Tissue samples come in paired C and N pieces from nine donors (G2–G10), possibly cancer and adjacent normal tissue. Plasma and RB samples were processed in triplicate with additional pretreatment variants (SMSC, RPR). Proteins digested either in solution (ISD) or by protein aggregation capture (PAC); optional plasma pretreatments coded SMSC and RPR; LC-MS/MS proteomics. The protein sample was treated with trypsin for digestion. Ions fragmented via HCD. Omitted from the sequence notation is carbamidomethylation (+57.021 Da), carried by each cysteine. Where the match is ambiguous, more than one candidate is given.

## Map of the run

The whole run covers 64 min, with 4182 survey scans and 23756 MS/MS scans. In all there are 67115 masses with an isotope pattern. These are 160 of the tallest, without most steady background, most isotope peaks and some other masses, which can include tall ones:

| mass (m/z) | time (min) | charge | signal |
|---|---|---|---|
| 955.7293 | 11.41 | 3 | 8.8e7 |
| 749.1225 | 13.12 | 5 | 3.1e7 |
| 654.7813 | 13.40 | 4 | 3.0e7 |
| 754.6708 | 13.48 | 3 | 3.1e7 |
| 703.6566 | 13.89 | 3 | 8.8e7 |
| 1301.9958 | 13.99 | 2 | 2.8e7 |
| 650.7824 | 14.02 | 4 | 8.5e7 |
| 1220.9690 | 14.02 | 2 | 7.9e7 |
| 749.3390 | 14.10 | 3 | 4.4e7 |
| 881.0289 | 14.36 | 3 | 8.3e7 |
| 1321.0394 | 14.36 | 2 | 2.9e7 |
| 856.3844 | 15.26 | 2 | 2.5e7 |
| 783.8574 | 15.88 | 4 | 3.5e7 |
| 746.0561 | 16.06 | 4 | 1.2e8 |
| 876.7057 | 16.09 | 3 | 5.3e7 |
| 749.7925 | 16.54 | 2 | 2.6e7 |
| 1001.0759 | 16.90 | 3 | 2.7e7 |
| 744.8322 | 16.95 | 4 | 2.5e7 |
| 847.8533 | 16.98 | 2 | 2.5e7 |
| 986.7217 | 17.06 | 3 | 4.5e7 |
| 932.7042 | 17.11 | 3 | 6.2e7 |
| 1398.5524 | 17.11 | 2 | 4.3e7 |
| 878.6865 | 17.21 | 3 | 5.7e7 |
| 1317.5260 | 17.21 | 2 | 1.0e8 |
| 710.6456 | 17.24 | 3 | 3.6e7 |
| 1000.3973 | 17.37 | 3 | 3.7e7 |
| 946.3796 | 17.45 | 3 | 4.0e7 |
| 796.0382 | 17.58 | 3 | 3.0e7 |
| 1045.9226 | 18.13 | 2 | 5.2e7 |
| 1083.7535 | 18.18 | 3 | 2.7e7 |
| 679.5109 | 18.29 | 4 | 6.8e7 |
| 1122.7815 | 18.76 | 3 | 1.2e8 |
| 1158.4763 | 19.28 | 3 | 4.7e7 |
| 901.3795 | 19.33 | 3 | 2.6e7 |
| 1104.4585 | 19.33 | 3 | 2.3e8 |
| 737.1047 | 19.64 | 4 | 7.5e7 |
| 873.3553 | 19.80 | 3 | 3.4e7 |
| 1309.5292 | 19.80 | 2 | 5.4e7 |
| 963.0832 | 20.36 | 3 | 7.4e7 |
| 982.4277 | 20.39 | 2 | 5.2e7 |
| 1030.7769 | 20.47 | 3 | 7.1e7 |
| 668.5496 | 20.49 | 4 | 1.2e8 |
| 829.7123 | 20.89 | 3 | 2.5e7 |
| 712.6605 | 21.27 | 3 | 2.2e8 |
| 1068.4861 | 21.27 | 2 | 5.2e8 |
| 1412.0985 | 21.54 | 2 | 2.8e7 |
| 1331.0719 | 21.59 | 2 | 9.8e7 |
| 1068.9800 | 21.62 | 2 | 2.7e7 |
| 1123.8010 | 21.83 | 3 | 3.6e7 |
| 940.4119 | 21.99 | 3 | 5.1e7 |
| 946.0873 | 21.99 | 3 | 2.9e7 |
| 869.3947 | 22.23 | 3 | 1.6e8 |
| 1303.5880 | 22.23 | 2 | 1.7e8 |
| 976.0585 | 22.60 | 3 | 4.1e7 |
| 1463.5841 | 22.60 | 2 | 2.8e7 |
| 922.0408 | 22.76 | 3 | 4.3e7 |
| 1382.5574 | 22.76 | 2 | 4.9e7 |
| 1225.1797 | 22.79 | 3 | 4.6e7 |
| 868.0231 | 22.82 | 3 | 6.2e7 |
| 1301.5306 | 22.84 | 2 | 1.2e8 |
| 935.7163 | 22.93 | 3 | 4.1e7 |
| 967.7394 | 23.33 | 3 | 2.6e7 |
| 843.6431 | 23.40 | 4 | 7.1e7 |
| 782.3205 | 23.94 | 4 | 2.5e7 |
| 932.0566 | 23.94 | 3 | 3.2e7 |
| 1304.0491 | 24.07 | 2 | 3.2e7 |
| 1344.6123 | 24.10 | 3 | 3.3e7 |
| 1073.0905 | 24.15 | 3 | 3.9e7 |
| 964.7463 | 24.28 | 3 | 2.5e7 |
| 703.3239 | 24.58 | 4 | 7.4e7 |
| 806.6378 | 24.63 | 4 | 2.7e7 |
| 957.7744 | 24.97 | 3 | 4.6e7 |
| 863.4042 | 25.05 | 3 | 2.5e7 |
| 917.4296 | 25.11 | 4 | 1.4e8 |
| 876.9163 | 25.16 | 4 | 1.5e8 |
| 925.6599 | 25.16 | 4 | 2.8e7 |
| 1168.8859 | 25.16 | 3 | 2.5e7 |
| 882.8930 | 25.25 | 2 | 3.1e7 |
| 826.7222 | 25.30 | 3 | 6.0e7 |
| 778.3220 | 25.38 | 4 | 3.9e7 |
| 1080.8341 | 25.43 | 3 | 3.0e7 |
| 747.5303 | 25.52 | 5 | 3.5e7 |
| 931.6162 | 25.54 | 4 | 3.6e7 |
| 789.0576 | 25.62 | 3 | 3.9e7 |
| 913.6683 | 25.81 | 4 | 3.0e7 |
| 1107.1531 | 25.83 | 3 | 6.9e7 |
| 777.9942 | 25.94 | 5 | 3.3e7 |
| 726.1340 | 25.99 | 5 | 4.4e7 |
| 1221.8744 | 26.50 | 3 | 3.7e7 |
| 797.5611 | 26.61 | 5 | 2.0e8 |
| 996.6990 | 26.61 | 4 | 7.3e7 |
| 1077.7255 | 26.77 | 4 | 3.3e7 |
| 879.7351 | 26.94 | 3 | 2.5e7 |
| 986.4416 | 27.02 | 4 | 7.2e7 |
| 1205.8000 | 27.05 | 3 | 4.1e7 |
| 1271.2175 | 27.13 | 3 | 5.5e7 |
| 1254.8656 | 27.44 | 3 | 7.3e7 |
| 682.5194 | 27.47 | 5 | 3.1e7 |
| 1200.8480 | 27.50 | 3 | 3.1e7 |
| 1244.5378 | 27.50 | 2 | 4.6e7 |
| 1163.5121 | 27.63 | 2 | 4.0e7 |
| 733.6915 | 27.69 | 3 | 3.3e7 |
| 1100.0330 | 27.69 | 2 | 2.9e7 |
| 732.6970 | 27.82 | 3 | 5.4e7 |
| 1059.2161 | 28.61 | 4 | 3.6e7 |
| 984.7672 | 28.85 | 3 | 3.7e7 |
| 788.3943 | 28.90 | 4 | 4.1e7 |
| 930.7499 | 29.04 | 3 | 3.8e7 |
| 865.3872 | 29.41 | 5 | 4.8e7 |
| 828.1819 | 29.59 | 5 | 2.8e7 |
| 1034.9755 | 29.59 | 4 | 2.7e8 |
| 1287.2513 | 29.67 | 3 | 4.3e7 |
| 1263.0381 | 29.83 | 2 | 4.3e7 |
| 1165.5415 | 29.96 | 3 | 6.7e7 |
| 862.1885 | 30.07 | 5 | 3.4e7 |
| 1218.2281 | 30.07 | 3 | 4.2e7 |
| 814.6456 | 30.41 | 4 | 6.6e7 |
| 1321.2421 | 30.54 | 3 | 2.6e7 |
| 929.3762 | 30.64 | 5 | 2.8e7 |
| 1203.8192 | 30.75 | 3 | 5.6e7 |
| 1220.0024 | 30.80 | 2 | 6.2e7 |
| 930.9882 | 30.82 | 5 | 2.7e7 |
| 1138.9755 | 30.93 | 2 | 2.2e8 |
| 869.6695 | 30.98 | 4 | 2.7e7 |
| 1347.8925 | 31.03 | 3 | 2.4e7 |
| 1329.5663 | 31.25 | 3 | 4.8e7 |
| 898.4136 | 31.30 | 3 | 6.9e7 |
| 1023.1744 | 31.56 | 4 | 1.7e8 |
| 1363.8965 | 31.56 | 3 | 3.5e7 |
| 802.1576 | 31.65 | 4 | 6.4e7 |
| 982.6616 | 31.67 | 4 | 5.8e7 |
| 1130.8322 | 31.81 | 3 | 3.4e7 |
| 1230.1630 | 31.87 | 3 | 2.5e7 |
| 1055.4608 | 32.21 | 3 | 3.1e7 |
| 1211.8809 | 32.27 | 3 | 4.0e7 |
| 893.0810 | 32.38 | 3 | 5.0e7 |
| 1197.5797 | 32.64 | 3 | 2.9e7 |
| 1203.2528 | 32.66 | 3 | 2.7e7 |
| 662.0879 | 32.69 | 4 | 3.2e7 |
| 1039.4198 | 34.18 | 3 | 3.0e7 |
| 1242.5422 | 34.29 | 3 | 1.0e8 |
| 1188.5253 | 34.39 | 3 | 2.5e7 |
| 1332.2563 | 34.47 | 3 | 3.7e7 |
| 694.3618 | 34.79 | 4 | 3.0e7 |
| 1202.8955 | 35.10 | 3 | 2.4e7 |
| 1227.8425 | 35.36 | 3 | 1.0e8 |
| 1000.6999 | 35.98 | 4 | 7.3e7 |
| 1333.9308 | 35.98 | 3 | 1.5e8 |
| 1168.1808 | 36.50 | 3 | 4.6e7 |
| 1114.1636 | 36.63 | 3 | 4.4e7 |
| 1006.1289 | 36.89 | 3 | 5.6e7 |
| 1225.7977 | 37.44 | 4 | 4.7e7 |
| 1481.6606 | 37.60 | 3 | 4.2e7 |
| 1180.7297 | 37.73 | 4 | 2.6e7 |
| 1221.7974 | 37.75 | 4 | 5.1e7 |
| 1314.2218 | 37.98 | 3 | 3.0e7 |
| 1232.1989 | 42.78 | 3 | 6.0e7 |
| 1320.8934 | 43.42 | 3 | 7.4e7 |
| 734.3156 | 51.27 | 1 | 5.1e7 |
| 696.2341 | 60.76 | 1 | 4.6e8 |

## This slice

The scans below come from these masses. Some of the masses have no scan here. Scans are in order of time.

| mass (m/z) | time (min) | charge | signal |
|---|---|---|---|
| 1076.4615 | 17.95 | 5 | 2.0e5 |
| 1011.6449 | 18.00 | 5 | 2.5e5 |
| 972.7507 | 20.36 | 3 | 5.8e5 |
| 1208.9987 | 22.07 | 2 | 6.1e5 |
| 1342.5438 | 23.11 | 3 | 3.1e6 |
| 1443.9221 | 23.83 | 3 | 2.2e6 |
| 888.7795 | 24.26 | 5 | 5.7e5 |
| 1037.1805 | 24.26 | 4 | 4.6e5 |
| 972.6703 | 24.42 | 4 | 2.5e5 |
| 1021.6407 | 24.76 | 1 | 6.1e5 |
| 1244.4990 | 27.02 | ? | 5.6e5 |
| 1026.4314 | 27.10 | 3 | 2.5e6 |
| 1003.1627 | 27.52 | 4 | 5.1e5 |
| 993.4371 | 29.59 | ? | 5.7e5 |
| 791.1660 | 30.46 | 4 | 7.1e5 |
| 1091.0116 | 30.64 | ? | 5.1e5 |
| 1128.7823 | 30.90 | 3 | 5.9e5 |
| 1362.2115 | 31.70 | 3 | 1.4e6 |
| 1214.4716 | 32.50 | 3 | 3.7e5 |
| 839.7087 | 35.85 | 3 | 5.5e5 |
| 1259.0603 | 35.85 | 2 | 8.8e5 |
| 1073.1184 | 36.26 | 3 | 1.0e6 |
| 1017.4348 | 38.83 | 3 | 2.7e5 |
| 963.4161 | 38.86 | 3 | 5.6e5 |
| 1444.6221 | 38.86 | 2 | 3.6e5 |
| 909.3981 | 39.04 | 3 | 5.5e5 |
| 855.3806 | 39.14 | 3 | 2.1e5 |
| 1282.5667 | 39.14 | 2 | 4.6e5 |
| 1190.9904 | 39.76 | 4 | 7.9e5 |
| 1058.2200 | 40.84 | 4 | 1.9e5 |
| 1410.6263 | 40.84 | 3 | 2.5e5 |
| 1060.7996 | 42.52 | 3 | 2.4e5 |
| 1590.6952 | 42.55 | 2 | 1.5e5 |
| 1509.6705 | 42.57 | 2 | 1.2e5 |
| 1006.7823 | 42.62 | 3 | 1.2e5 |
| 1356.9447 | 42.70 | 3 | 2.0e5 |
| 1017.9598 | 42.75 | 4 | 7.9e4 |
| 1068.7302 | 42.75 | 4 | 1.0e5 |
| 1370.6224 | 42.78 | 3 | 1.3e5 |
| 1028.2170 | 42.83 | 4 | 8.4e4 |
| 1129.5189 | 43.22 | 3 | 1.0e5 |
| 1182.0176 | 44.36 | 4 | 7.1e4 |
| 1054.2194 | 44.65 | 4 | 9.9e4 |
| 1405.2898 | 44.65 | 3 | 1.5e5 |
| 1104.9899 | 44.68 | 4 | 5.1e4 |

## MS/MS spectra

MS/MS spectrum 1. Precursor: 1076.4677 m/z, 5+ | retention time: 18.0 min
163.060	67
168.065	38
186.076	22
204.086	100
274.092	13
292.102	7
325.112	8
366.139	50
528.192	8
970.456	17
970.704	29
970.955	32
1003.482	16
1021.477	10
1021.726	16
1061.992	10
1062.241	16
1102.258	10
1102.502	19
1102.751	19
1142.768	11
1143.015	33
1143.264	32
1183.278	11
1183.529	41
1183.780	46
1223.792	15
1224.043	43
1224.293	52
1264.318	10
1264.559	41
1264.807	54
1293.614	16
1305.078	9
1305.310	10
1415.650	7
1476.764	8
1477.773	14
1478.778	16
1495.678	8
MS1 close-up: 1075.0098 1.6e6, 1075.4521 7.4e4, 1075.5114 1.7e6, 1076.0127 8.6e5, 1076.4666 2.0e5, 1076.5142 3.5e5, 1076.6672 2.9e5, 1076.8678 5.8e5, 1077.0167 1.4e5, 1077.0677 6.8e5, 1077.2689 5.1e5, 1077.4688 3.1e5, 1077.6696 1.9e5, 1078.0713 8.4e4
Assigned peaks: -
Ranked matches: no confident match

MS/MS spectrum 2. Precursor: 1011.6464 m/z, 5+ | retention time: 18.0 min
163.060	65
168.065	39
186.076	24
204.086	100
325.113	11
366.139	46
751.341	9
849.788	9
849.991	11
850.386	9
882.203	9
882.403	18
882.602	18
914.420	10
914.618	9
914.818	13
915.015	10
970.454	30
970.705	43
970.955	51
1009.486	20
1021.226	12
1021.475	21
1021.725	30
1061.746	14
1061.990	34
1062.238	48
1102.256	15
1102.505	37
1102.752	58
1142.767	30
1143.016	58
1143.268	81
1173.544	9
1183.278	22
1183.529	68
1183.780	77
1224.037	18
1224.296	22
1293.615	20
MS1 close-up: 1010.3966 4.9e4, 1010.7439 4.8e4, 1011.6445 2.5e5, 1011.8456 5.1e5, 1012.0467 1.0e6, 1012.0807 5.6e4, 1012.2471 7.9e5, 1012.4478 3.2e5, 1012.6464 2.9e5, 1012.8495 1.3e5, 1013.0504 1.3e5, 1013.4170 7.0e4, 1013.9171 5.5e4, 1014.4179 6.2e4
Assigned peaks: -
Ranked matches: none found

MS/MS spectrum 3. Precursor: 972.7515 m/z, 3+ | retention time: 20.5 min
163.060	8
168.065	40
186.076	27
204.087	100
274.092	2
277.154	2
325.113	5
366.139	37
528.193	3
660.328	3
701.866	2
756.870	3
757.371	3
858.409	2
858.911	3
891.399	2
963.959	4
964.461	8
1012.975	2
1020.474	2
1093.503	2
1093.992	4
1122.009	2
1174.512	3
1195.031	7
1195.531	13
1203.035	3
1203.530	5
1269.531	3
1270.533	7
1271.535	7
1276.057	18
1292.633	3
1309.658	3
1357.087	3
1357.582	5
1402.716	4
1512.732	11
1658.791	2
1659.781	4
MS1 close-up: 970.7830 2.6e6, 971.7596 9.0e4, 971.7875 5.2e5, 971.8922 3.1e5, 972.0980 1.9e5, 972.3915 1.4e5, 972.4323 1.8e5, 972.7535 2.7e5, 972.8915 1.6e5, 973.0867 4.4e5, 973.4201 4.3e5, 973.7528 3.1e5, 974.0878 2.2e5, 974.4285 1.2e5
Assigned peaks:
- 757.371: y7
- 277.154: b2 +YL
- 168.065: HexNAc-2H2O oxonium
- 186.076: HexNAc-H2O oxonium
- 204.087: HexNAc oxonium
- 366.139: HexHexNAc oxonium
- 528.193: Hex2HexNAc oxonium
- 756.870: Y1++
- 858.409: Y2++
- 1020.474: Y4++
- 1309.658: Y0
- 1512.732: Y1
- 1658.791: Y1+Fuc
- 858.911: Y2++ isotope
- 1659.781: Y1+Fuc isotope
Ranked matches:
1) YLYLASN[Glycan:HexNAc4Hex4Fuc1]HSNK	highly likely, 90%

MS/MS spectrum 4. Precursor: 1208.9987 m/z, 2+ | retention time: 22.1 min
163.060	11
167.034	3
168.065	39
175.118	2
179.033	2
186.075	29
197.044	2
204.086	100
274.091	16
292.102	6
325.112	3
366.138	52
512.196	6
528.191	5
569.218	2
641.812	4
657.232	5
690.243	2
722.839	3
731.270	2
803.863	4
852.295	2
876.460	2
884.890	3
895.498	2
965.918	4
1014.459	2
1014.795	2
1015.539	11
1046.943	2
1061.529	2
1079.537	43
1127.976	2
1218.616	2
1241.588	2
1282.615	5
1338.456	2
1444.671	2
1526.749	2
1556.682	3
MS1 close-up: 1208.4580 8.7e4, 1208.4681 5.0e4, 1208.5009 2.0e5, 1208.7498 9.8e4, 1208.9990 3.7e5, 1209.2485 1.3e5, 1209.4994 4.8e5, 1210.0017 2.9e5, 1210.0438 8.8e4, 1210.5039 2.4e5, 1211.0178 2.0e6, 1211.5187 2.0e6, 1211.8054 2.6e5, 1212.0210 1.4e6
Assigned peaks: -
Ranked matches: unassigned

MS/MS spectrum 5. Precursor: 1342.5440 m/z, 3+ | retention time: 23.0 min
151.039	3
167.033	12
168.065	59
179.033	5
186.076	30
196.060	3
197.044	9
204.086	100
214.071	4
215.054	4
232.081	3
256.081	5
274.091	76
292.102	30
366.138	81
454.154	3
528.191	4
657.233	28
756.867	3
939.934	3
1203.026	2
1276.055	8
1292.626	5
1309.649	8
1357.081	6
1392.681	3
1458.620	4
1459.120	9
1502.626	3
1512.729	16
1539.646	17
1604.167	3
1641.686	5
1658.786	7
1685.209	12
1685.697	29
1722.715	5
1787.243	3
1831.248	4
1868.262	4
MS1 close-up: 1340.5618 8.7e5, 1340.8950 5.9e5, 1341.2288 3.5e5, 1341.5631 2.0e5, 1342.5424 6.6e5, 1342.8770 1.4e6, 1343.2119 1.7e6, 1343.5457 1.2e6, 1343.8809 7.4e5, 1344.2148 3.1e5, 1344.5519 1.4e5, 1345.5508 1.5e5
Assigned peaks: -
Ranked matches: not identified

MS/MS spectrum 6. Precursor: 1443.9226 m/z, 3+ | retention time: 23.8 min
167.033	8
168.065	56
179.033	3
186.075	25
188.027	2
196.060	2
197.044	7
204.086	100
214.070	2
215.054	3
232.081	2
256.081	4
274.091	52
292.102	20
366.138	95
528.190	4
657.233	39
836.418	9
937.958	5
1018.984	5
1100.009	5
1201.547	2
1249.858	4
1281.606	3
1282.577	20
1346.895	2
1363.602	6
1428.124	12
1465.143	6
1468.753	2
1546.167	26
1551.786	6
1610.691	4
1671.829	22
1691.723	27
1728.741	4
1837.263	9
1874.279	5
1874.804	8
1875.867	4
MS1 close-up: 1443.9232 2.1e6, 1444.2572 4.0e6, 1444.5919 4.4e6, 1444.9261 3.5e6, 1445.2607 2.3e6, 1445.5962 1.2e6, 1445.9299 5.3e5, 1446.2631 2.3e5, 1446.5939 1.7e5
Assigned peaks: -
Ranked matches: unknown

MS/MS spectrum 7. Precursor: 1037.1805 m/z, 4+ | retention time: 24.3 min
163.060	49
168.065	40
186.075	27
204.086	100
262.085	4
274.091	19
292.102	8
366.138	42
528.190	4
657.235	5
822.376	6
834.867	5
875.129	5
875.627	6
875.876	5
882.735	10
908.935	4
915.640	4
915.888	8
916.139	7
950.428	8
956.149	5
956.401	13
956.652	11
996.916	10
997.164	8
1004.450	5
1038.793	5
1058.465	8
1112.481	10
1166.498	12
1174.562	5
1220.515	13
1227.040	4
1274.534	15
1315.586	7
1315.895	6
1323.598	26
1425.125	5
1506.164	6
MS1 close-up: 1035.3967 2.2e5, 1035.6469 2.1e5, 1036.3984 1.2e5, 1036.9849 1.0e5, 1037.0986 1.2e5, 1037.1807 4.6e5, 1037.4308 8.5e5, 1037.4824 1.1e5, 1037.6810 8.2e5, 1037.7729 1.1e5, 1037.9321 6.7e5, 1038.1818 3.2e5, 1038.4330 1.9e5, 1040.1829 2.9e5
Assigned peaks: -
Ranked matches: no peptide assigned

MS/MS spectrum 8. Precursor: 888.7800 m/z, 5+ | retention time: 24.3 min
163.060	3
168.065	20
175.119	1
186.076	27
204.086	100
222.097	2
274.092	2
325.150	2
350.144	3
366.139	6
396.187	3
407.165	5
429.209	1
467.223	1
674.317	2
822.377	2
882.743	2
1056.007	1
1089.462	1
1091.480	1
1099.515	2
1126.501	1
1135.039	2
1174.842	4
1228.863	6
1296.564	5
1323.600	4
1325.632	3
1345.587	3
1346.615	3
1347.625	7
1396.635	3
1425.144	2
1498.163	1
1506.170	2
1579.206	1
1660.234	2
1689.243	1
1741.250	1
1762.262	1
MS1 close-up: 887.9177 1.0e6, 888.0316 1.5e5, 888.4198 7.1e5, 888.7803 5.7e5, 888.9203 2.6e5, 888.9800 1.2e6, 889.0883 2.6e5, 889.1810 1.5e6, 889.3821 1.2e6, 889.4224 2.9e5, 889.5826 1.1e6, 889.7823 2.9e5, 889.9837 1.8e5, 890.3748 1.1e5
Assigned peaks:
- 175.119: y1 +R
- 396.187: b3 +FTF
- 822.377: b7
- 1091.480: b10 +PGD
- 1126.501: b20-NH3++
- 168.065: HexNAc-2H2O oxonium
- 186.076: HexNAc-H2O oxonium
- 204.086: HexNAc oxonium
- 366.139: HexHexNAc oxonium
- 882.743: Y1+++
- 1323.600: Y1++
- 1396.635: Y1+Fuc++
- 1425.144: Y2++
- 1498.163: Y2+Fuc++
- 1506.170: Y3++
- 407.165: internal PGDH
Ranked matches:
1) FTFTSHTPGDHQICLHSNSTR with an N-glycan of about 1997 Da, composition not settled	highly likely, 90%

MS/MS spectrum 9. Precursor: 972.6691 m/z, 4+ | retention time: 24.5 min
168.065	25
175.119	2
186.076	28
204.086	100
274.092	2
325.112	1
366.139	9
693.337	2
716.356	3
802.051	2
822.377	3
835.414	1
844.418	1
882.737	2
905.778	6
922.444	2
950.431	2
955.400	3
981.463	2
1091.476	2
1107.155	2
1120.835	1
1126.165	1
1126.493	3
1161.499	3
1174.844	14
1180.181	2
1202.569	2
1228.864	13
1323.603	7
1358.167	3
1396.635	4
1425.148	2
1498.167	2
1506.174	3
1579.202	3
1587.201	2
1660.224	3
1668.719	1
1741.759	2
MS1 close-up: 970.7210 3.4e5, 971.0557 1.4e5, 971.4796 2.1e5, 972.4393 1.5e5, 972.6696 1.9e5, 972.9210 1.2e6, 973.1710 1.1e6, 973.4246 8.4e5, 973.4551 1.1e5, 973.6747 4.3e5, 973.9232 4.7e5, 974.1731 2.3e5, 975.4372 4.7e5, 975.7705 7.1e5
Assigned peaks: -
Ranked matches: not identified

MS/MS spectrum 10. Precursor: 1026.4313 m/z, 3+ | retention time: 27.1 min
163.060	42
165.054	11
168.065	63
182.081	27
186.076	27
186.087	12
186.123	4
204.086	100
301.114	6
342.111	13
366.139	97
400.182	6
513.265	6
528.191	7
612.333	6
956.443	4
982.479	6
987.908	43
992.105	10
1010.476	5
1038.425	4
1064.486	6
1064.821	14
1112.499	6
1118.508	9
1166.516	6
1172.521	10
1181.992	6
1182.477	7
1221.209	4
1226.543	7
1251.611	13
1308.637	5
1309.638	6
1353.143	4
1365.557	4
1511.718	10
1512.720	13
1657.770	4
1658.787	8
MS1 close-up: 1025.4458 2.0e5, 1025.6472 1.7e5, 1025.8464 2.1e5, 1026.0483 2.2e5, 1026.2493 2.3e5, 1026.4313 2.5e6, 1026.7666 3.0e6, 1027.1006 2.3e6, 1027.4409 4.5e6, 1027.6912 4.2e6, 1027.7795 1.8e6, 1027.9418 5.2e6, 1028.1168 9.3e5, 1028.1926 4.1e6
Assigned peaks: -
Ranked matches: unknown

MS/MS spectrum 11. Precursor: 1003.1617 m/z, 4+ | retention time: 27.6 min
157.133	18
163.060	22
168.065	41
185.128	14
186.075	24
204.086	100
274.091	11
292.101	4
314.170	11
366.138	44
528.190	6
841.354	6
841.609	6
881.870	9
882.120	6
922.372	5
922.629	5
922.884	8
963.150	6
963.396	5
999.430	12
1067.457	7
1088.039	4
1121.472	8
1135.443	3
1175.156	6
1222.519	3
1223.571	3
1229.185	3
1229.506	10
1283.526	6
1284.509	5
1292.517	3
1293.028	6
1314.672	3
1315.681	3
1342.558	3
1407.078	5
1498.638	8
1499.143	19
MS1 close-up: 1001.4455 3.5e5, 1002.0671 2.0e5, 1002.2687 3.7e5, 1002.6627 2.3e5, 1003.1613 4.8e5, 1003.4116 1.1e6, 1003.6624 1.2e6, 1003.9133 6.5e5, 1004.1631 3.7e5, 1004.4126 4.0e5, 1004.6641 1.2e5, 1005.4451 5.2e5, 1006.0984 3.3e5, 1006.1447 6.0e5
Assigned peaks: -
Ranked matches: unassigned

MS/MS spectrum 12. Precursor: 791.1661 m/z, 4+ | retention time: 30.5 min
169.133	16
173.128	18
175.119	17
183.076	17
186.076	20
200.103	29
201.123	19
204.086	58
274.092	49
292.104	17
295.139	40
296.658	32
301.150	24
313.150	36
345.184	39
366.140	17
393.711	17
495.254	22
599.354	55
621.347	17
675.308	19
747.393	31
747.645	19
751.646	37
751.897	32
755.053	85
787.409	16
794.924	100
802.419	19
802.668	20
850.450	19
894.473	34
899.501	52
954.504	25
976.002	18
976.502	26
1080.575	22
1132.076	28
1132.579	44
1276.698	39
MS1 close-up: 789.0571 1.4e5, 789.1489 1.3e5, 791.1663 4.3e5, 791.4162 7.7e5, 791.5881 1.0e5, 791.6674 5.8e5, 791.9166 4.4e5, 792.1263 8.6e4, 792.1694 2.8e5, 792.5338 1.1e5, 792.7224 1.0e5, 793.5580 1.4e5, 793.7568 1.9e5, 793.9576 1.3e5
Assigned peaks:
- 621.347: y5
- 1080.575: y10
- 1276.698: y12 +PV
- 794.924: y15++ +PSQ
- 894.473: y17++ +AQ
- 976.002: y18++ +Y
- 1132.076: y21++ +PSQ
- 755.053: y21+++
- 954.504: y27+++
- 200.103: b2 +QA
- 301.150: b3 +T
- 495.254: b5 +PP
- 899.501: b9
- 183.076: b2-NH3
- 173.128: internal VT-CO
- 201.123: internal VT
- 295.139: internal PSQ-H2O
- 313.150: internal PSQ
- 599.354: internal PPPPPL
- 675.308: internal PSQYAQ
- 976.502: y18++ isotope
- 1132.579: y21++ isotope
Ranked matches:
1) QATPPPPPLPSQYAQPSQPVTSASLHIHSK	highly likely, 90%

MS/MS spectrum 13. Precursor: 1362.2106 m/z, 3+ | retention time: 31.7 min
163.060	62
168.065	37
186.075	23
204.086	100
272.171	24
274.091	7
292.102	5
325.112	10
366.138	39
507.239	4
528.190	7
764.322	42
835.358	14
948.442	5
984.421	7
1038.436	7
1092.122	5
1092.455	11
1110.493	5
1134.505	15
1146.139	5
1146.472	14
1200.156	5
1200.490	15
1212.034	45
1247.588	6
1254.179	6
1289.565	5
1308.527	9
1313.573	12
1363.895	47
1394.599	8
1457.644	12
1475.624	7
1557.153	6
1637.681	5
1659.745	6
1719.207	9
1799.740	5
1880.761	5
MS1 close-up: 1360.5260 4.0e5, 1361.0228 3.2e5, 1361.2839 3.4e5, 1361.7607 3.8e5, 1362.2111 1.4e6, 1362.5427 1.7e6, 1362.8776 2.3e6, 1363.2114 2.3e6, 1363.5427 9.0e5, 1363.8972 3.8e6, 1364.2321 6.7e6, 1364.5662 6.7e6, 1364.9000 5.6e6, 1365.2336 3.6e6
Assigned peaks:
- 507.239: y5
- 764.322: y7 +PC
- 835.358: y8 +A
- 948.442: y9 +L
- 1134.505: y11 +GE
- 1247.588: y12 +L
- 292.102: b3-H2O
- 168.065: HexNAc-2H2O oxonium
- 186.075: HexNAc-H2O oxonium
- 204.086: HexNAc oxonium
- 366.138: HexHexNAc oxonium
- 528.190: Hex2HexNAc oxonium
- 1110.493: Y0++
- 1212.034: Y1++
- 1313.573: Y2++
- 1394.599: Y3++
- 1475.624: Y4++
Ranked matches:
1) GDHNDSYALLGELAPCGSTDK, glycosylated (about 1865 Da of glycan, composition uncertain)	highly likely, 90%

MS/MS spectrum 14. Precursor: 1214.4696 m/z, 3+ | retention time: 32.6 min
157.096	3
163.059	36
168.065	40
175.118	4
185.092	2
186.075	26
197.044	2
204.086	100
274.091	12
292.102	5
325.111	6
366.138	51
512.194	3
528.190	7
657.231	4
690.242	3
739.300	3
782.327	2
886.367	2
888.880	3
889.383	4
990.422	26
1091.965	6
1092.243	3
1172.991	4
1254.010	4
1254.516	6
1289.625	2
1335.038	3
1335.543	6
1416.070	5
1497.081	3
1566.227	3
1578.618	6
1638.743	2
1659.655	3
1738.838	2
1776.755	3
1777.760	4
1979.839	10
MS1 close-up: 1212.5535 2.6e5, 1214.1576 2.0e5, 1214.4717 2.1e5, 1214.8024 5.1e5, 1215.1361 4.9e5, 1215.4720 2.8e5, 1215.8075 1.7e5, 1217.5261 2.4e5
Assigned peaks:
- 175.118: y1 +R
- 739.300: y6
- 886.367: y7 +F
- 185.092: b2 +SP
- 157.096: a2
- 168.065: HexNAc-2H2O oxonium
- 186.075: HexNAc-H2O oxonium
- 204.086: HexNAc oxonium
- 366.138: HexHexNAc oxonium
- 528.190: Hex2HexNAc oxonium
- 782.327: Y3+++
- 888.880: Y0++
- 990.422: Y1++
- 1091.965: Y2++
- 1172.991: Y3++
- 1254.010: Y4++
- 1335.038: Y5++
- 1776.755: Y0
- 1979.839: Y1
- 889.383: Y0++ isotope
- 1254.516: Y4++ isotope
- 1335.543: Y5++ isotope
- 1777.760: Y0 isotope
Ranked matches:
1) SPFTGTWNFTSCSER carrying about 1865 Da of N-glycan of unsettled composition	highly likely, 90%

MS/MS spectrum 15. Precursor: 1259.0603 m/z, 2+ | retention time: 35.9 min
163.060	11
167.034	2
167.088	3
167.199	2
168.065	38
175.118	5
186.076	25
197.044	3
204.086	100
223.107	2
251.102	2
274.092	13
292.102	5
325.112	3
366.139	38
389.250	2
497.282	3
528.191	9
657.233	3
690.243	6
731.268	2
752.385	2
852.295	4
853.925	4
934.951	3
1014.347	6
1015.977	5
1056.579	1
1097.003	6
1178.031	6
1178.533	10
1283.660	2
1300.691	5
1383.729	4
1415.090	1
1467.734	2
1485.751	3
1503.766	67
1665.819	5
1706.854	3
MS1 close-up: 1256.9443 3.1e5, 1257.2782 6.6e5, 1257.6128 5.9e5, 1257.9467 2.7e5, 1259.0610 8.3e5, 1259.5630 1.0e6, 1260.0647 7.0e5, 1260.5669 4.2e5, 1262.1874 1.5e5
Assigned peaks:
- 175.118: y1 +R
- 389.250: y3 +TI
- 251.102: b2 +SY
- 223.107: a2
- 168.065: HexNAc-2H2O oxonium
- 186.076: HexNAc-H2O oxonium
- 204.086: HexNAc oxonium
- 366.139: HexHexNAc oxonium
- 528.191: Hex2HexNAc oxonium
- 752.385: Y1++
- 853.925: Y2++
- 934.951: Y3++
- 1015.977: Y4++
- 1097.003: Y5++
- 1300.691: Y0
- 1503.766: Y1
- 1706.854: Y2
Ranked matches:
1) SYFSSLNLTIR plus an N-glycan near 1216 Da; its composition is open	highly likely, 90%

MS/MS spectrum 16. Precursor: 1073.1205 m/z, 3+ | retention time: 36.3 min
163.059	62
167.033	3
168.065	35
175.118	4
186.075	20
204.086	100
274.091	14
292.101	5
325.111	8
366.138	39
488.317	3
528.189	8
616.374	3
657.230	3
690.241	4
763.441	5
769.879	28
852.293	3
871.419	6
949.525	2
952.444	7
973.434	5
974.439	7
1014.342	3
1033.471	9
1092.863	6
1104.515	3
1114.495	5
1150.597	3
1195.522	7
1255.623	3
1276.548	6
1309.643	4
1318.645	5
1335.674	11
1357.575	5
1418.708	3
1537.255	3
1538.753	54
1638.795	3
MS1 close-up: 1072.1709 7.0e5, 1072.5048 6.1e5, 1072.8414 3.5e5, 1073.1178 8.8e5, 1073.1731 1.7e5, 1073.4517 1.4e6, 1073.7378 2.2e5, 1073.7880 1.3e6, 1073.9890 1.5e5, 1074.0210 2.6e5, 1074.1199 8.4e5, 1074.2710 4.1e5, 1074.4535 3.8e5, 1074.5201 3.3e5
Assigned peaks:
- 175.118: y1 +R
- 488.317: y4 +SIL
- 616.374: y5 +Q
- 763.441: y6 +F
- 949.525: y7 +W
- 1150.597: y9 +NS
- 168.065: HexNAc-2H2O oxonium
- 186.075: HexNAc-H2O oxonium
- 204.086: HexNAc oxonium
- 274.091: NeuAc-H2O oxonium
- 292.101: NeuAc oxonium
- 366.138: HexHexNAc oxonium
- 528.189: Hex2HexNAc oxonium
- 657.230: HexHexNAcNeuAc oxonium
- 769.879: Y1++
- 871.419: Y2++
- 952.444: Y3++
- 1033.471: Y4++
- 1114.495: Y5++
- 1335.674: Y0
- 1538.753: Y1
Ranked matches:
1) ANNSWFQSILR with an N-glycan of about 1882 Da, composition not settled	highly likely, 90%

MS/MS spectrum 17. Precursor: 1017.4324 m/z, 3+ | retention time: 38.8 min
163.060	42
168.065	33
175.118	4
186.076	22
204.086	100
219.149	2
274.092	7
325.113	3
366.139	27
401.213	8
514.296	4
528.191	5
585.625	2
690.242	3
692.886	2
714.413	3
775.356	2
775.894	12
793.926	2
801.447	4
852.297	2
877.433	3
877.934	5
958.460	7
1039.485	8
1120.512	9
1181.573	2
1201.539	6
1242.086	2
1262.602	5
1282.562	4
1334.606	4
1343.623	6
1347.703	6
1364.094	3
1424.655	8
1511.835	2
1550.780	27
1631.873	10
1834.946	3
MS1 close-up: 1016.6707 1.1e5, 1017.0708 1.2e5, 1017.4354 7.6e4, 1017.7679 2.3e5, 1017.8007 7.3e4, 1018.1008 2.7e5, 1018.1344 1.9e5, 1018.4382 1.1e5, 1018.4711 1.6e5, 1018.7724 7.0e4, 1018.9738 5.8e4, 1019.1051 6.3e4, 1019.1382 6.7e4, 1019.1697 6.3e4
Assigned peaks:
- 175.118: y1 +R
- 401.213: y3 +PE
- 514.296: y4 +L
- 714.413: y6 +SL
- 801.447: y7 +S
- 219.149: a2
- 168.065: HexNAc-2H2O oxonium
- 186.076: HexNAc-H2O oxonium
- 204.086: HexNAc oxonium
- 366.139: HexHexNAc oxonium
- 528.191: Hex2HexNAc oxonium
- 775.894: Y1++
- 877.433: Y2++
- 958.460: Y3++
- 1039.485: Y4++
- 1120.512: Y5++
- 1347.703: Y0
- 1550.780: Y1
- 877.934: Y2++ isotope
Ranked matches:
1) FVNWSSLLPER plus an N-glycan near 1703 Da; its composition is open	highly likely, 90%

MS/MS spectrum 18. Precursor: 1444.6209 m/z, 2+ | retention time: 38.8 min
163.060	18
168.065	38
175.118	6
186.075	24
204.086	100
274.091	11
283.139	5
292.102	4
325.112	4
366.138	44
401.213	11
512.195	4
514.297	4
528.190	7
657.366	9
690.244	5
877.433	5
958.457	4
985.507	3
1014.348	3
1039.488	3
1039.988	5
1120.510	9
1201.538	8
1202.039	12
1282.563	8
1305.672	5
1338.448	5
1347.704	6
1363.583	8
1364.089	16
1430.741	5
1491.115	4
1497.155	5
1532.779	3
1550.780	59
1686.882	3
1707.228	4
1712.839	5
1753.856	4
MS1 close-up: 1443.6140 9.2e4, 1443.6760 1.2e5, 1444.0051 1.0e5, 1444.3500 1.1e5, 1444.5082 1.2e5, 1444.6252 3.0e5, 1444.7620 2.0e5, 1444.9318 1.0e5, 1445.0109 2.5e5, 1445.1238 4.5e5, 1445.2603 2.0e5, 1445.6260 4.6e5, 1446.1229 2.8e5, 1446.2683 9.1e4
Assigned peaks:
- 175.118: y1 +R
- 401.213: y3 +PE
- 514.297: y4 +L
- 168.065: HexNAc-2H2O oxonium
- 186.075: HexNAc-H2O oxonium
- 204.086: HexNAc oxonium
- 366.138: HexHexNAc oxonium
- 528.190: Hex2HexNAc oxonium
- 877.433: Y2++
- 958.457: Y3++
- 1039.488: Y4++
- 1120.510: Y5++
- 1347.704: Y0
- 1550.780: Y1
- 1753.856: Y2
- 1039.988: Y4++ isotope
Ranked matches:
1) FVNWSSLLPER, glycosylated (about 1541 Da of glycan, composition uncertain)	highly likely, 90%

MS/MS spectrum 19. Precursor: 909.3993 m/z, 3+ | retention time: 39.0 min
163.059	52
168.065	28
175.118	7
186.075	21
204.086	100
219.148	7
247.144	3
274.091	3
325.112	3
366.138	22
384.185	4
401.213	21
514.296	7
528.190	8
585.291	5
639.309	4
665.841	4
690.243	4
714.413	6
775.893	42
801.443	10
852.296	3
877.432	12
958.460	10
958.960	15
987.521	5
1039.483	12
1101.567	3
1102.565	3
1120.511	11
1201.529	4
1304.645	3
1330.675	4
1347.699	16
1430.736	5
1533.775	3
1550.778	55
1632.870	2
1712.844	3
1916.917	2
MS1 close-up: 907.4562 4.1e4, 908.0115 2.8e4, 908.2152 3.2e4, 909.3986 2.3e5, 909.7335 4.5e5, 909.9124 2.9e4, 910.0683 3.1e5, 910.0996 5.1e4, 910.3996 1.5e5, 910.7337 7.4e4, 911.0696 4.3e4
Assigned peaks:
- 175.118: y1 +R
- 401.213: y3 +PE
- 514.296: y4 +L
- 714.413: y6 +SL
- 801.443: y7 +S
- 987.521: y8 +W
- 1101.567: y9 +N
- 247.144: b2 +FV
- 384.185: y3-NH3
- 219.148: a2
- 168.065: HexNAc-2H2O oxonium
- 186.075: HexNAc-H2O oxonium
- 204.086: HexNAc oxonium
- 366.138: HexHexNAc oxonium
- 528.190: Hex2HexNAc oxonium
- 585.291: Y2+++
- 639.309: Y3+++
- 775.893: Y1++
- 877.432: Y2++
- 958.460: Y3++
- 1039.483: Y4++
- 1120.511: Y5++
- 1347.699: Y0
- 1550.778: Y1
- 958.960: Y3++ isotope
- 1102.565: y9 isotope
Ranked matches:
1) FVN[Glycan:HexNAc2Hex6]WSSLLPER	highly likely, 90%

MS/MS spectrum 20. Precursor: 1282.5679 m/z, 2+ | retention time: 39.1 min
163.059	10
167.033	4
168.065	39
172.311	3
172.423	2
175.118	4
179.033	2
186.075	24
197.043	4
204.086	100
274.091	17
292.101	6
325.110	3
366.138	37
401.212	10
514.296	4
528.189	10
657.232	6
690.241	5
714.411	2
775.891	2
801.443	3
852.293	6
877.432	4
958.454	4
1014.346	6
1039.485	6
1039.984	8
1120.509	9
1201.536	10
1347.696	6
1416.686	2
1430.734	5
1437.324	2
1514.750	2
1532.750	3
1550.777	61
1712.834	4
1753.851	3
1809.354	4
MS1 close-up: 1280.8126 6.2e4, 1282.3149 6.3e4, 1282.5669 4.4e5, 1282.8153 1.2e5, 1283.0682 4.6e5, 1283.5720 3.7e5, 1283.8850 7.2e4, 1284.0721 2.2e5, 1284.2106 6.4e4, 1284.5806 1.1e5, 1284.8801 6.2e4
Assigned peaks:
- 175.118: y1 +R
- 401.212: y3 +PE
- 514.296: y4 +L
- 714.411: y6 +SL
- 801.443: y7 +S
- 168.065: HexNAc-2H2O oxonium
- 186.075: HexNAc-H2O oxonium
- 204.086: HexNAc oxonium
- 366.138: HexHexNAc oxonium
- 528.189: Hex2HexNAc oxonium
- 775.891: Y1++
- 877.432: Y2++
- 958.454: Y3++
- 1039.485: Y4++
- 1120.509: Y5++
- 1347.696: Y0
- 1550.777: Y1
- 1753.851: Y2
- 1039.984: Y4++ isotope
Ranked matches:
1) FVNWSSLLPER, glycosylated (about 1216 Da of glycan, composition uncertain)	highly likely, 90%

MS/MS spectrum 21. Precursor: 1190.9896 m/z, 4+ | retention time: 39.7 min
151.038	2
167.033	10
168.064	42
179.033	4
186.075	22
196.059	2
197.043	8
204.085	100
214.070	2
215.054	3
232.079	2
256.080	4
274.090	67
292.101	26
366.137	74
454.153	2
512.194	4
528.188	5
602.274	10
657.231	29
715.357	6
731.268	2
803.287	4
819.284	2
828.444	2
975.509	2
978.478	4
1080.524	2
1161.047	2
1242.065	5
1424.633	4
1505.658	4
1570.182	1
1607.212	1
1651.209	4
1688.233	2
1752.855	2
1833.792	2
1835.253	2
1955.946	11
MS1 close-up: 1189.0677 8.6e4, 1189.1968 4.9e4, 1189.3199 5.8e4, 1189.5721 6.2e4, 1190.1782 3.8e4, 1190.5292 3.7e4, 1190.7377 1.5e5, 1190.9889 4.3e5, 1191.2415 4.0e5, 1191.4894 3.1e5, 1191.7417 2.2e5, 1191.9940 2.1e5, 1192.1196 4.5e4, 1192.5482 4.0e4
Assigned peaks:
- 602.274: y5
- 715.357: y6 +L
- 828.444: y7 +I
- 975.509: y8 +F
- 168.064: HexNAc-2H2O oxonium
- 186.075: HexNAc-H2O oxonium
- 204.085: HexNAc oxonium
- 274.090: NeuAc-H2O oxonium
- 292.101: NeuAc oxonium
- 366.137: HexHexNAc oxonium
- 512.194: HexHexNAcFuc oxonium
- 528.188: Hex2HexNAc oxonium
- 657.231: HexHexNAcNeuAc oxonium
- 978.478: Y1++
- 1161.047: Y3++
- 1242.065: Y4++
- 1752.855: Y0
- 1955.946: Y1
Ranked matches:
1) YTGN[Glycan:HexNAc5Hex6Fuc1NeuAc3]ASALFILPDQDK via the M+1 peak	highly likely, 90%

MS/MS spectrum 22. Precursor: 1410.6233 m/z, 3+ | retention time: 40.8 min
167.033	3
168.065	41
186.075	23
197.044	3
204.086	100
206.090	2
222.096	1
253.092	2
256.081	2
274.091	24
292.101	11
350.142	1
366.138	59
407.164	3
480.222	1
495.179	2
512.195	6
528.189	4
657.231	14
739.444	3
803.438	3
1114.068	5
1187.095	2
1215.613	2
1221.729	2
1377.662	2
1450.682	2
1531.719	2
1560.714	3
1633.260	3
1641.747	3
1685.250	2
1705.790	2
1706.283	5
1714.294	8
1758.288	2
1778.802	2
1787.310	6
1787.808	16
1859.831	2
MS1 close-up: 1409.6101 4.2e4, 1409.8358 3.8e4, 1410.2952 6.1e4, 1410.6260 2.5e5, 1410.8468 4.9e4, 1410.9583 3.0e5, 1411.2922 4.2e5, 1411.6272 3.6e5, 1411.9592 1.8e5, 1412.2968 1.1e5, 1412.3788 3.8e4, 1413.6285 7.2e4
Assigned peaks: -
Ranked matches: no confident match

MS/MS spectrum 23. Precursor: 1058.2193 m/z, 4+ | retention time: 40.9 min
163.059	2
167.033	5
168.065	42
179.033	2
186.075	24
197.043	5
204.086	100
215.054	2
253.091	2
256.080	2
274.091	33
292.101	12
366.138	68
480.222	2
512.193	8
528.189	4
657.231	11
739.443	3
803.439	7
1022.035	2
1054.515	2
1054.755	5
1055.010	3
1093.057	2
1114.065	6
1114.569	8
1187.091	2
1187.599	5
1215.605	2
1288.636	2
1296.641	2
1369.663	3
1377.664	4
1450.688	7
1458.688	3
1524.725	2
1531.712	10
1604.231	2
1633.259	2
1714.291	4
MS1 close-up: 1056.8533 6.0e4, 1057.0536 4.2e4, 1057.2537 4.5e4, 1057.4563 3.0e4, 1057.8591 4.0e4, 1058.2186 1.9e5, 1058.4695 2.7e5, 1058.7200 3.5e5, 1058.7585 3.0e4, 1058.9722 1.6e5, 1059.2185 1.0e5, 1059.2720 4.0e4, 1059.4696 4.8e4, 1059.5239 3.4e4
Assigned peaks: -
Ranked matches: unassigned

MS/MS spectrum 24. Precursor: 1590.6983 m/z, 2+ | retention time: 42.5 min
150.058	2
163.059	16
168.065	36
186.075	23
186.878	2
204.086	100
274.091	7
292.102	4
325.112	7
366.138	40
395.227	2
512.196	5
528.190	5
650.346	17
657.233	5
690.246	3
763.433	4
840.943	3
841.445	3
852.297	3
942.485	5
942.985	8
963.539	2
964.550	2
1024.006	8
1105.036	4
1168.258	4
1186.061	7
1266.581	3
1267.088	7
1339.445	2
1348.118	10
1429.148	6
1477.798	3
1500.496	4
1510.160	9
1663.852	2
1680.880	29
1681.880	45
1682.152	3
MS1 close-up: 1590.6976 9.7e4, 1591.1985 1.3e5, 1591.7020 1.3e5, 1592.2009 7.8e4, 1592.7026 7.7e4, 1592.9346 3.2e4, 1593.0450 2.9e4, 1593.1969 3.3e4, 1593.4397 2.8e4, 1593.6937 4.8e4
Assigned peaks:
- 395.227: y3 +FTK
- 650.346: y6 +PAS
- 763.433: y7 +L
- 963.539: y9 +SL
- 168.065: HexNAc-2H2O oxonium
- 186.075: HexNAc-H2O oxonium
- 204.086: HexNAc oxonium
- 366.138: HexHexNAc oxonium
- 528.190: Hex2HexNAc oxonium
- 840.943: Y1++
- 942.485: Y2++
- 1477.798: Y0
- 1680.880: Y1
- 841.445: Y1++ isotope
- 942.985: Y2++ isotope
- 964.550: y9 isotope
- 1681.880: Y1 isotope
Ranked matches:
1) LNWTSLLPASFTK with an N-glycan of about 1703 Da, composition not settled	highly likely, 90%

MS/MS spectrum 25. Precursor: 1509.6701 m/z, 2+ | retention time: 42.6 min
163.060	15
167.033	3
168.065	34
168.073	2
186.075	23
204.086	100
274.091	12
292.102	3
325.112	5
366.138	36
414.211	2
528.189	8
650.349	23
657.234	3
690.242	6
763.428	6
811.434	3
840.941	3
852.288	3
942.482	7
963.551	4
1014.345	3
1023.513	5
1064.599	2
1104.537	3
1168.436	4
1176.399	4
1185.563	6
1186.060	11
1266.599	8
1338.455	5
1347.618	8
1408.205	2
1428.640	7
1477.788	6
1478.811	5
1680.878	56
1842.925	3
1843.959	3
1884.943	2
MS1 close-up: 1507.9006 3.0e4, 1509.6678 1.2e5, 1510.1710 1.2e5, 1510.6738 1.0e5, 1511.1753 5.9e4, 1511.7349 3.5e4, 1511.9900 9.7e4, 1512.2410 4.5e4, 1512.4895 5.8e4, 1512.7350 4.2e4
Assigned peaks:
- 650.349: y6
- 763.428: y7 +L
- 963.551: y9 +SL
- 1064.599: y10 +T
- 414.211: b3 +LNW
- 811.434: b7-NH3
- 168.065: HexNAc-2H2O oxonium
- 186.075: HexNAc-H2O oxonium
- 204.086: HexNAc oxonium
- 366.138: HexHexNAc oxonium
- 528.189: Hex2HexNAc oxonium
- 840.941: Y1++
- 942.482: Y2++
- 1023.513: Y3++
- 1104.537: Y4++
- 1185.563: Y5++
- 1477.788: Y0
- 1680.878: Y1
- 1186.060: Y5++ isotope
Ranked matches:
1) LNWTSLLPASFTK carrying about 1541 Da of N-glycan of unsettled composition	highly likely, 90%

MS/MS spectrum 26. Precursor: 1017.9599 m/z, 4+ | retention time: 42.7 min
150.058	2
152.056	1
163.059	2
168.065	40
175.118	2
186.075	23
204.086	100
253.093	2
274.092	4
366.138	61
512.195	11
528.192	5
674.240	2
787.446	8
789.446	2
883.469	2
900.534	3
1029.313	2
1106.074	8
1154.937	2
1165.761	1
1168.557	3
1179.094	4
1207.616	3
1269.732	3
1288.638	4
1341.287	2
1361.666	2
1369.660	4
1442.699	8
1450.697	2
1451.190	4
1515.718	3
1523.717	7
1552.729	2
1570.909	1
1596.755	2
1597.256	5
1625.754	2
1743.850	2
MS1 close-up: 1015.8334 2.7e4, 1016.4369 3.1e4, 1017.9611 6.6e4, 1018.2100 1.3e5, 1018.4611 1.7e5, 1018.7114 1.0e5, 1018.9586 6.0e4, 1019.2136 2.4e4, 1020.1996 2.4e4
Assigned peaks:
- 175.118: y1 +R
- 787.446: y7
- 900.534: y8 +L
- 1269.732: y11 +LQQ
- 1570.909: y14 +TSI
- 253.093: b2 +DH
- 168.065: HexNAc-2H2O oxonium
- 186.075: HexNAc-H2O oxonium
- 204.086: HexNAc oxonium
- 366.138: HexHexNAc oxonium
- 512.195: HexHexNAcFuc oxonium
- 528.192: Hex2HexNAc oxonium
- 1106.074: Y1++
- 1179.094: Y1+Fuc++
- 1207.616: Y2++
- 1288.638: Y3++
- 1369.660: Y4++
- 1450.697: Y5++
- 1451.190: Y5++ isotope
Ranked matches:
1) DHNATSILQQLPLLSAMR plus an N-glycan near 2061 Da; its composition is open	highly likely, 90%

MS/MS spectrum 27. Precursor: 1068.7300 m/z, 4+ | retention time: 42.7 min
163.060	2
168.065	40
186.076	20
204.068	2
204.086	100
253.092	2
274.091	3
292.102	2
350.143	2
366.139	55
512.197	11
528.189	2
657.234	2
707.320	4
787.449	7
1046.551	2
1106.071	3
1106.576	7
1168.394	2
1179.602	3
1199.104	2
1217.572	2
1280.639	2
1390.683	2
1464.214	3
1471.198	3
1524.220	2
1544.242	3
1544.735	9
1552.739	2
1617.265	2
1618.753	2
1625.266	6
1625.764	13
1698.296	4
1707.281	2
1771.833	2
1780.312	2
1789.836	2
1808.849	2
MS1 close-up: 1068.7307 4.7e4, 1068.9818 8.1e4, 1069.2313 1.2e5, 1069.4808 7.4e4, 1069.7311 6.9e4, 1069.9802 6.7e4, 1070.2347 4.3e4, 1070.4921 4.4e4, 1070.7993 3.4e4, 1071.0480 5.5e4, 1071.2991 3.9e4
Assigned peaks: -
Ranked matches: unknown

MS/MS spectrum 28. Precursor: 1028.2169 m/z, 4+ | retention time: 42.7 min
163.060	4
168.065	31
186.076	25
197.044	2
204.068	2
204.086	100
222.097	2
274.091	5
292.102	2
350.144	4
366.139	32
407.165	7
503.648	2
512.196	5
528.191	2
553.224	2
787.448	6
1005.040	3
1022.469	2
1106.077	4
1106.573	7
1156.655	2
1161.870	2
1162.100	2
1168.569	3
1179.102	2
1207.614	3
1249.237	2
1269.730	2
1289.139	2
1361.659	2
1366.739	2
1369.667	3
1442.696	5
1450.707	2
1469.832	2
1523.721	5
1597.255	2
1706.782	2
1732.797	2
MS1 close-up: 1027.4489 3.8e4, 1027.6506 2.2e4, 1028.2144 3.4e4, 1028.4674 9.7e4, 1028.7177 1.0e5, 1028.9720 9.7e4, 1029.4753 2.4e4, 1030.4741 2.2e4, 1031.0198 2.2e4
Assigned peaks:
- 787.448: y7
- 1156.655: y10 +QQL
- 1269.730: y11 +L
- 1469.832: y13 +SI
- 168.065: HexNAc-2H2O oxonium
- 186.076: HexNAc-H2O oxonium
- 204.086: HexNAc oxonium
- 274.091: NeuAc-H2O oxonium
- 292.102: NeuAc oxonium
- 366.139: HexHexNAc oxonium
- 512.196: HexHexNAcFuc oxonium
- 528.191: Hex2HexNAc oxonium
- 1106.077: Y1++
- 1179.102: Y1+Fuc++
- 1207.614: Y2++
- 1369.667: Y4++
- 1450.707: Y5++
- 1106.573: Y1++ isotope
Ranked matches:
1) DHN[Glycan:HexNAc5Hex4Fuc1NeuAc1]ATSILQQLPLLSAMR via the M+1 peak	highly likely, 90%

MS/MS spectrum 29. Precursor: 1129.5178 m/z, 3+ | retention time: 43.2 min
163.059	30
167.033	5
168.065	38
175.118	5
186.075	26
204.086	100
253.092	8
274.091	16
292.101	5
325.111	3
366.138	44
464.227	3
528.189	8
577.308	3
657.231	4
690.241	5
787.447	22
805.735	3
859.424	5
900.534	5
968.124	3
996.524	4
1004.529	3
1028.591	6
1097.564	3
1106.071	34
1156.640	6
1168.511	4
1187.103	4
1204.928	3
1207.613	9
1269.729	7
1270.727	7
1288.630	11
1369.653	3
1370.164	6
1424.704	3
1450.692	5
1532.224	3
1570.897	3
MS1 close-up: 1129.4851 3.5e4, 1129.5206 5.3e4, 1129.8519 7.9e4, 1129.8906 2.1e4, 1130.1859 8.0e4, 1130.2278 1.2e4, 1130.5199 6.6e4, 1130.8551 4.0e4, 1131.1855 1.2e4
Assigned peaks:
- 175.118: y1 +R
- 464.227: y4 +SAM
- 577.308: y5 +L
- 787.447: y7 +PL
- 900.534: y8 +L
- 1028.591: y9 +Q
- 1156.640: y10 +Q
- 1269.729: y11 +L
- 1570.897: y14 +TSI
- 253.092: b2 +DH
- 168.065: HexNAc-2H2O oxonium
- 186.075: HexNAc-H2O oxonium
- 204.086: HexNAc oxonium
- 366.138: HexHexNAc oxonium
- 528.189: Hex2HexNAc oxonium
- 859.424: Y3+++
- 1004.529: Y0++
- 1106.071: Y1++
- 1207.613: Y2++
- 1288.630: Y3++
- 1369.653: Y4++
- 1450.692: Y5++
- 1270.727: y11 isotope
- 1370.164: Y4++ isotope
Ranked matches:
1) DHNATSILQQLPLLSAMR, glycosylated (about 1378 Da of glycan, composition uncertain)	highly likely, 90%

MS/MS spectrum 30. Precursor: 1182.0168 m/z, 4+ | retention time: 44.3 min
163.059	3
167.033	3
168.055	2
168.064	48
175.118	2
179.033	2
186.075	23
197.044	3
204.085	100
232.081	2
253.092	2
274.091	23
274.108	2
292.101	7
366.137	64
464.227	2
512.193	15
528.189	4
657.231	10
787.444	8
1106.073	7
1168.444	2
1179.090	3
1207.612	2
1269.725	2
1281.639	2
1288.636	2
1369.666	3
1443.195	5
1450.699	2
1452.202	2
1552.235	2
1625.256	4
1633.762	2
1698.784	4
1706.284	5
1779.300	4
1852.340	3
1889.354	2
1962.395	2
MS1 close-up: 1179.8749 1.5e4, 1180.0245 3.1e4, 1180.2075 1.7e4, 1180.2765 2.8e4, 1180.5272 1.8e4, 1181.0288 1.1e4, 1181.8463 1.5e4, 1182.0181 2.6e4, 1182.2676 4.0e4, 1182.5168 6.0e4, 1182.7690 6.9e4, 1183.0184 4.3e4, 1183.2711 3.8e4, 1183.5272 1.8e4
Assigned peaks:
- 175.118: y1 +R
- 464.227: y4 +SAM
- 787.444: y7 +PLL
- 1269.725: y11
- 253.092: b2 +DH
- 168.064: HexNAc-2H2O oxonium
- 186.075: HexNAc-H2O oxonium
- 204.085: HexNAc oxonium
- 274.091: NeuAc-H2O oxonium
- 292.101: NeuAc oxonium
- 366.137: HexHexNAc oxonium
- 512.193: HexHexNAcFuc oxonium
- 528.189: Hex2HexNAc oxonium
- 657.231: HexHexNAcNeuAc oxonium
- 1106.073: Y1++
- 1179.090: Y1+Fuc++
- 1207.612: Y2++
- 1288.636: Y3++
- 1369.666: Y4++
Ranked matches:
1) DHN[Glycan:HexNAc5Hex6Fuc1NeuAc2]ATSILQQLPLLSAMR via the M+1 peak	highly likely, 90%

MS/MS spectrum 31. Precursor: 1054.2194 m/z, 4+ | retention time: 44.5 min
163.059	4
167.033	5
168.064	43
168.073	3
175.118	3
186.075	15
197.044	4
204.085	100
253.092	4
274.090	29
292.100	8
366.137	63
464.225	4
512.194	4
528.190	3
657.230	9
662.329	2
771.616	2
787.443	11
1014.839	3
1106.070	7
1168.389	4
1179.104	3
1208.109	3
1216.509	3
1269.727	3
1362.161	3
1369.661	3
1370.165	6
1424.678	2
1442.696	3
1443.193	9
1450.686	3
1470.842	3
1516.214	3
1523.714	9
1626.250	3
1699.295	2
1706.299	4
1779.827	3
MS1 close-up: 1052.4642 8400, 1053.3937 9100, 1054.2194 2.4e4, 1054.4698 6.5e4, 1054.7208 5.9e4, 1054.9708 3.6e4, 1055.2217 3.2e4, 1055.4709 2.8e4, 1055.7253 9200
Assigned peaks:
- 175.118: y1 +R
- 464.225: y4 +SAM
- 787.443: y7 +PLL
- 1269.727: y11
- 253.092: b2 +DH
- 168.064: HexNAc-2H2O oxonium
- 186.075: HexNAc-H2O oxonium
- 204.085: HexNAc oxonium
- 274.090: NeuAc-H2O oxonium
- 292.100: NeuAc oxonium
- 366.137: HexHexNAc oxonium
- 512.194: HexHexNAcFuc oxonium
- 528.190: Hex2HexNAc oxonium
- 657.230: HexHexNAcNeuAc oxonium
- 1106.070: Y1++
- 1179.104: Y1+Fuc++
- 1369.661: Y4++
- 1450.686: Y5++
- 1370.165: Y4++ isotope
Ranked matches:
1) DHNATSILQQLPLLSAMR carrying about 2206 Da of N-glycan of unsettled composition	highly likely, 90%

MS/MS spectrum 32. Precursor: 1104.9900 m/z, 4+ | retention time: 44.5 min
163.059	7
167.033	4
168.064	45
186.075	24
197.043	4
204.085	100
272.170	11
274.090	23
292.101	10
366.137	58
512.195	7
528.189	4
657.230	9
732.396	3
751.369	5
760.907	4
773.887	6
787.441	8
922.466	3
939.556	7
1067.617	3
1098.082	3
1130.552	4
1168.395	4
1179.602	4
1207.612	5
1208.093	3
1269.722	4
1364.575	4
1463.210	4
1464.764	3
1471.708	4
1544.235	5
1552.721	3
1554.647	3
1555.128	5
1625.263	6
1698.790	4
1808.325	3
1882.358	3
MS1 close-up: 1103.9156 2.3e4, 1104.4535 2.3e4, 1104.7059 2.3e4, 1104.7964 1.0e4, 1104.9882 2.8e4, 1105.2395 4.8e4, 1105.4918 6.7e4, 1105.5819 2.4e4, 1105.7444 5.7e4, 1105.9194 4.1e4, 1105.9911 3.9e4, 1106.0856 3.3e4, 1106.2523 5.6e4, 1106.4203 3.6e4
Assigned peaks: -
Ranked matches: unassigned

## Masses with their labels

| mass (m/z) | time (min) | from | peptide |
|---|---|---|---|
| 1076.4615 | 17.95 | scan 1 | unassigned |
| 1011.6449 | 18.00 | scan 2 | unassigned |
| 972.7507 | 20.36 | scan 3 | YLYLASN[Glycan:HexNAc4Hex4Fuc1]HSNK |
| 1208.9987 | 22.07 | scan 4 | unassigned |
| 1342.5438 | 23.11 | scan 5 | unassigned |
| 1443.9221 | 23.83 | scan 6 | unassigned |
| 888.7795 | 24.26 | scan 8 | FTFTSHTPGDHQICLHSNSTR, glycosylated (about 1997 Da of glycan, composition uncertain) |
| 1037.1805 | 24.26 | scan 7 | unassigned |
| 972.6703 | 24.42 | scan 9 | unassigned |
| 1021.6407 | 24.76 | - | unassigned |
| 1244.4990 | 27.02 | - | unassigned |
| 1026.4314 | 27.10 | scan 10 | unassigned |
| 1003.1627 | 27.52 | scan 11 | unassigned |
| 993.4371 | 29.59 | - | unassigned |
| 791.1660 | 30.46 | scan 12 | QATPPPPPLPSQYAQPSQPVTSASLHIHSK |
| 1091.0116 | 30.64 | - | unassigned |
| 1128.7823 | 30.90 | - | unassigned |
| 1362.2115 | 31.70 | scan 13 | GDHNDSYALLGELAPCGSTDK carrying about 1865 Da of N-glycan of unsettled composition |
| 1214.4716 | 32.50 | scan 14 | SPFTGTWNFTSCSER plus an N-glycan near 1865 Da; its composition is open |
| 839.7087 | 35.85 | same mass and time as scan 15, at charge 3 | SYFSSLNLTIR with an N-glycan of about 1216 Da, composition not settled |
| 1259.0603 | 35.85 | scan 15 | SYFSSLNLTIR with an N-glycan of about 1216 Da, composition not settled |
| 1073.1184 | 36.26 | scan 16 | ANNSWFQSILR, glycosylated (about 1882 Da of glycan, composition uncertain) |
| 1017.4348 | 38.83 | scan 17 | FVNWSSLLPER, glycosylated (about 1703 Da of glycan, composition uncertain) |
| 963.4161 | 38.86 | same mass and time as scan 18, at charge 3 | FVNWSSLLPER, glycosylated (about 1541 Da of glycan, composition uncertain) |
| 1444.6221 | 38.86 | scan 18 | FVNWSSLLPER, glycosylated (about 1541 Da of glycan, composition uncertain) |
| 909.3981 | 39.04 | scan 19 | FVN[Glycan:HexNAc2Hex6]WSSLLPER |
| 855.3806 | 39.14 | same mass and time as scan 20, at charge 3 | FVNWSSLLPER with an N-glycan of about 1216 Da, composition not settled |
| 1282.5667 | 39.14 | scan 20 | FVNWSSLLPER plus an N-glycan near 1216 Da; its composition is open |
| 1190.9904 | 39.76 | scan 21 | YTGN[Glycan:HexNAc5Hex6Fuc1NeuAc3]ASALFILPDQDK via the M+1 peak |
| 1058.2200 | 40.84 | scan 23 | unassigned |
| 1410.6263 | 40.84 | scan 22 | unassigned |
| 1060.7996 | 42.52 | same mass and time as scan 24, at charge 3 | LNWTSLLPASFTK carrying about 1703 Da of N-glycan of unsettled composition |
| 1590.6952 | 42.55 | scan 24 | LNWTSLLPASFTK, glycosylated (about 1703 Da of glycan, composition uncertain) |
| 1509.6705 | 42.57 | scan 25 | LNWTSLLPASFTK plus an N-glycan near 1541 Da; its composition is open |
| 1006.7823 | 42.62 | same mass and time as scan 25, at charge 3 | LNWTSLLPASFTK carrying about 1541 Da of N-glycan of unsettled composition |
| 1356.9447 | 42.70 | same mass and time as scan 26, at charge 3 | DHNATSILQQLPLLSAMR, glycosylated (about 2061 Da of glycan, composition uncertain) |
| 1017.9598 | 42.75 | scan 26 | DHNATSILQQLPLLSAMR with an N-glycan of about 2061 Da, composition not settled |
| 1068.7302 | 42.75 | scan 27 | unassigned |
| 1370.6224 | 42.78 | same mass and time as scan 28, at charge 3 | DHN[Glycan:HexNAc5Hex4Fuc1NeuAc1]ATSILQQLPLLSAMR via the M+1 peak |
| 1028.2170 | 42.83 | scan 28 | DHN[Glycan:HexNAc5Hex4Fuc1NeuAc1]ATSILQQLPLLSAMR via the M+1 peak |
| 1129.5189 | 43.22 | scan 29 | DHNATSILQQLPLLSAMR carrying about 1378 Da of N-glycan of unsettled composition |
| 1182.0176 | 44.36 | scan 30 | DHN[Glycan:HexNAc5Hex6Fuc1NeuAc2]ATSILQQLPLLSAMR via the M+1 peak |
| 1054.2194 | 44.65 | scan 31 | DHNATSILQQLPLLSAMR with an N-glycan of about 2206 Da, composition not settled |
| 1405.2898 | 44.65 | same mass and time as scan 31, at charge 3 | DHNATSILQQLPLLSAMR plus an N-glycan near 2206 Da; its composition is open |
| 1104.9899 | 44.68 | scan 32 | unassigned |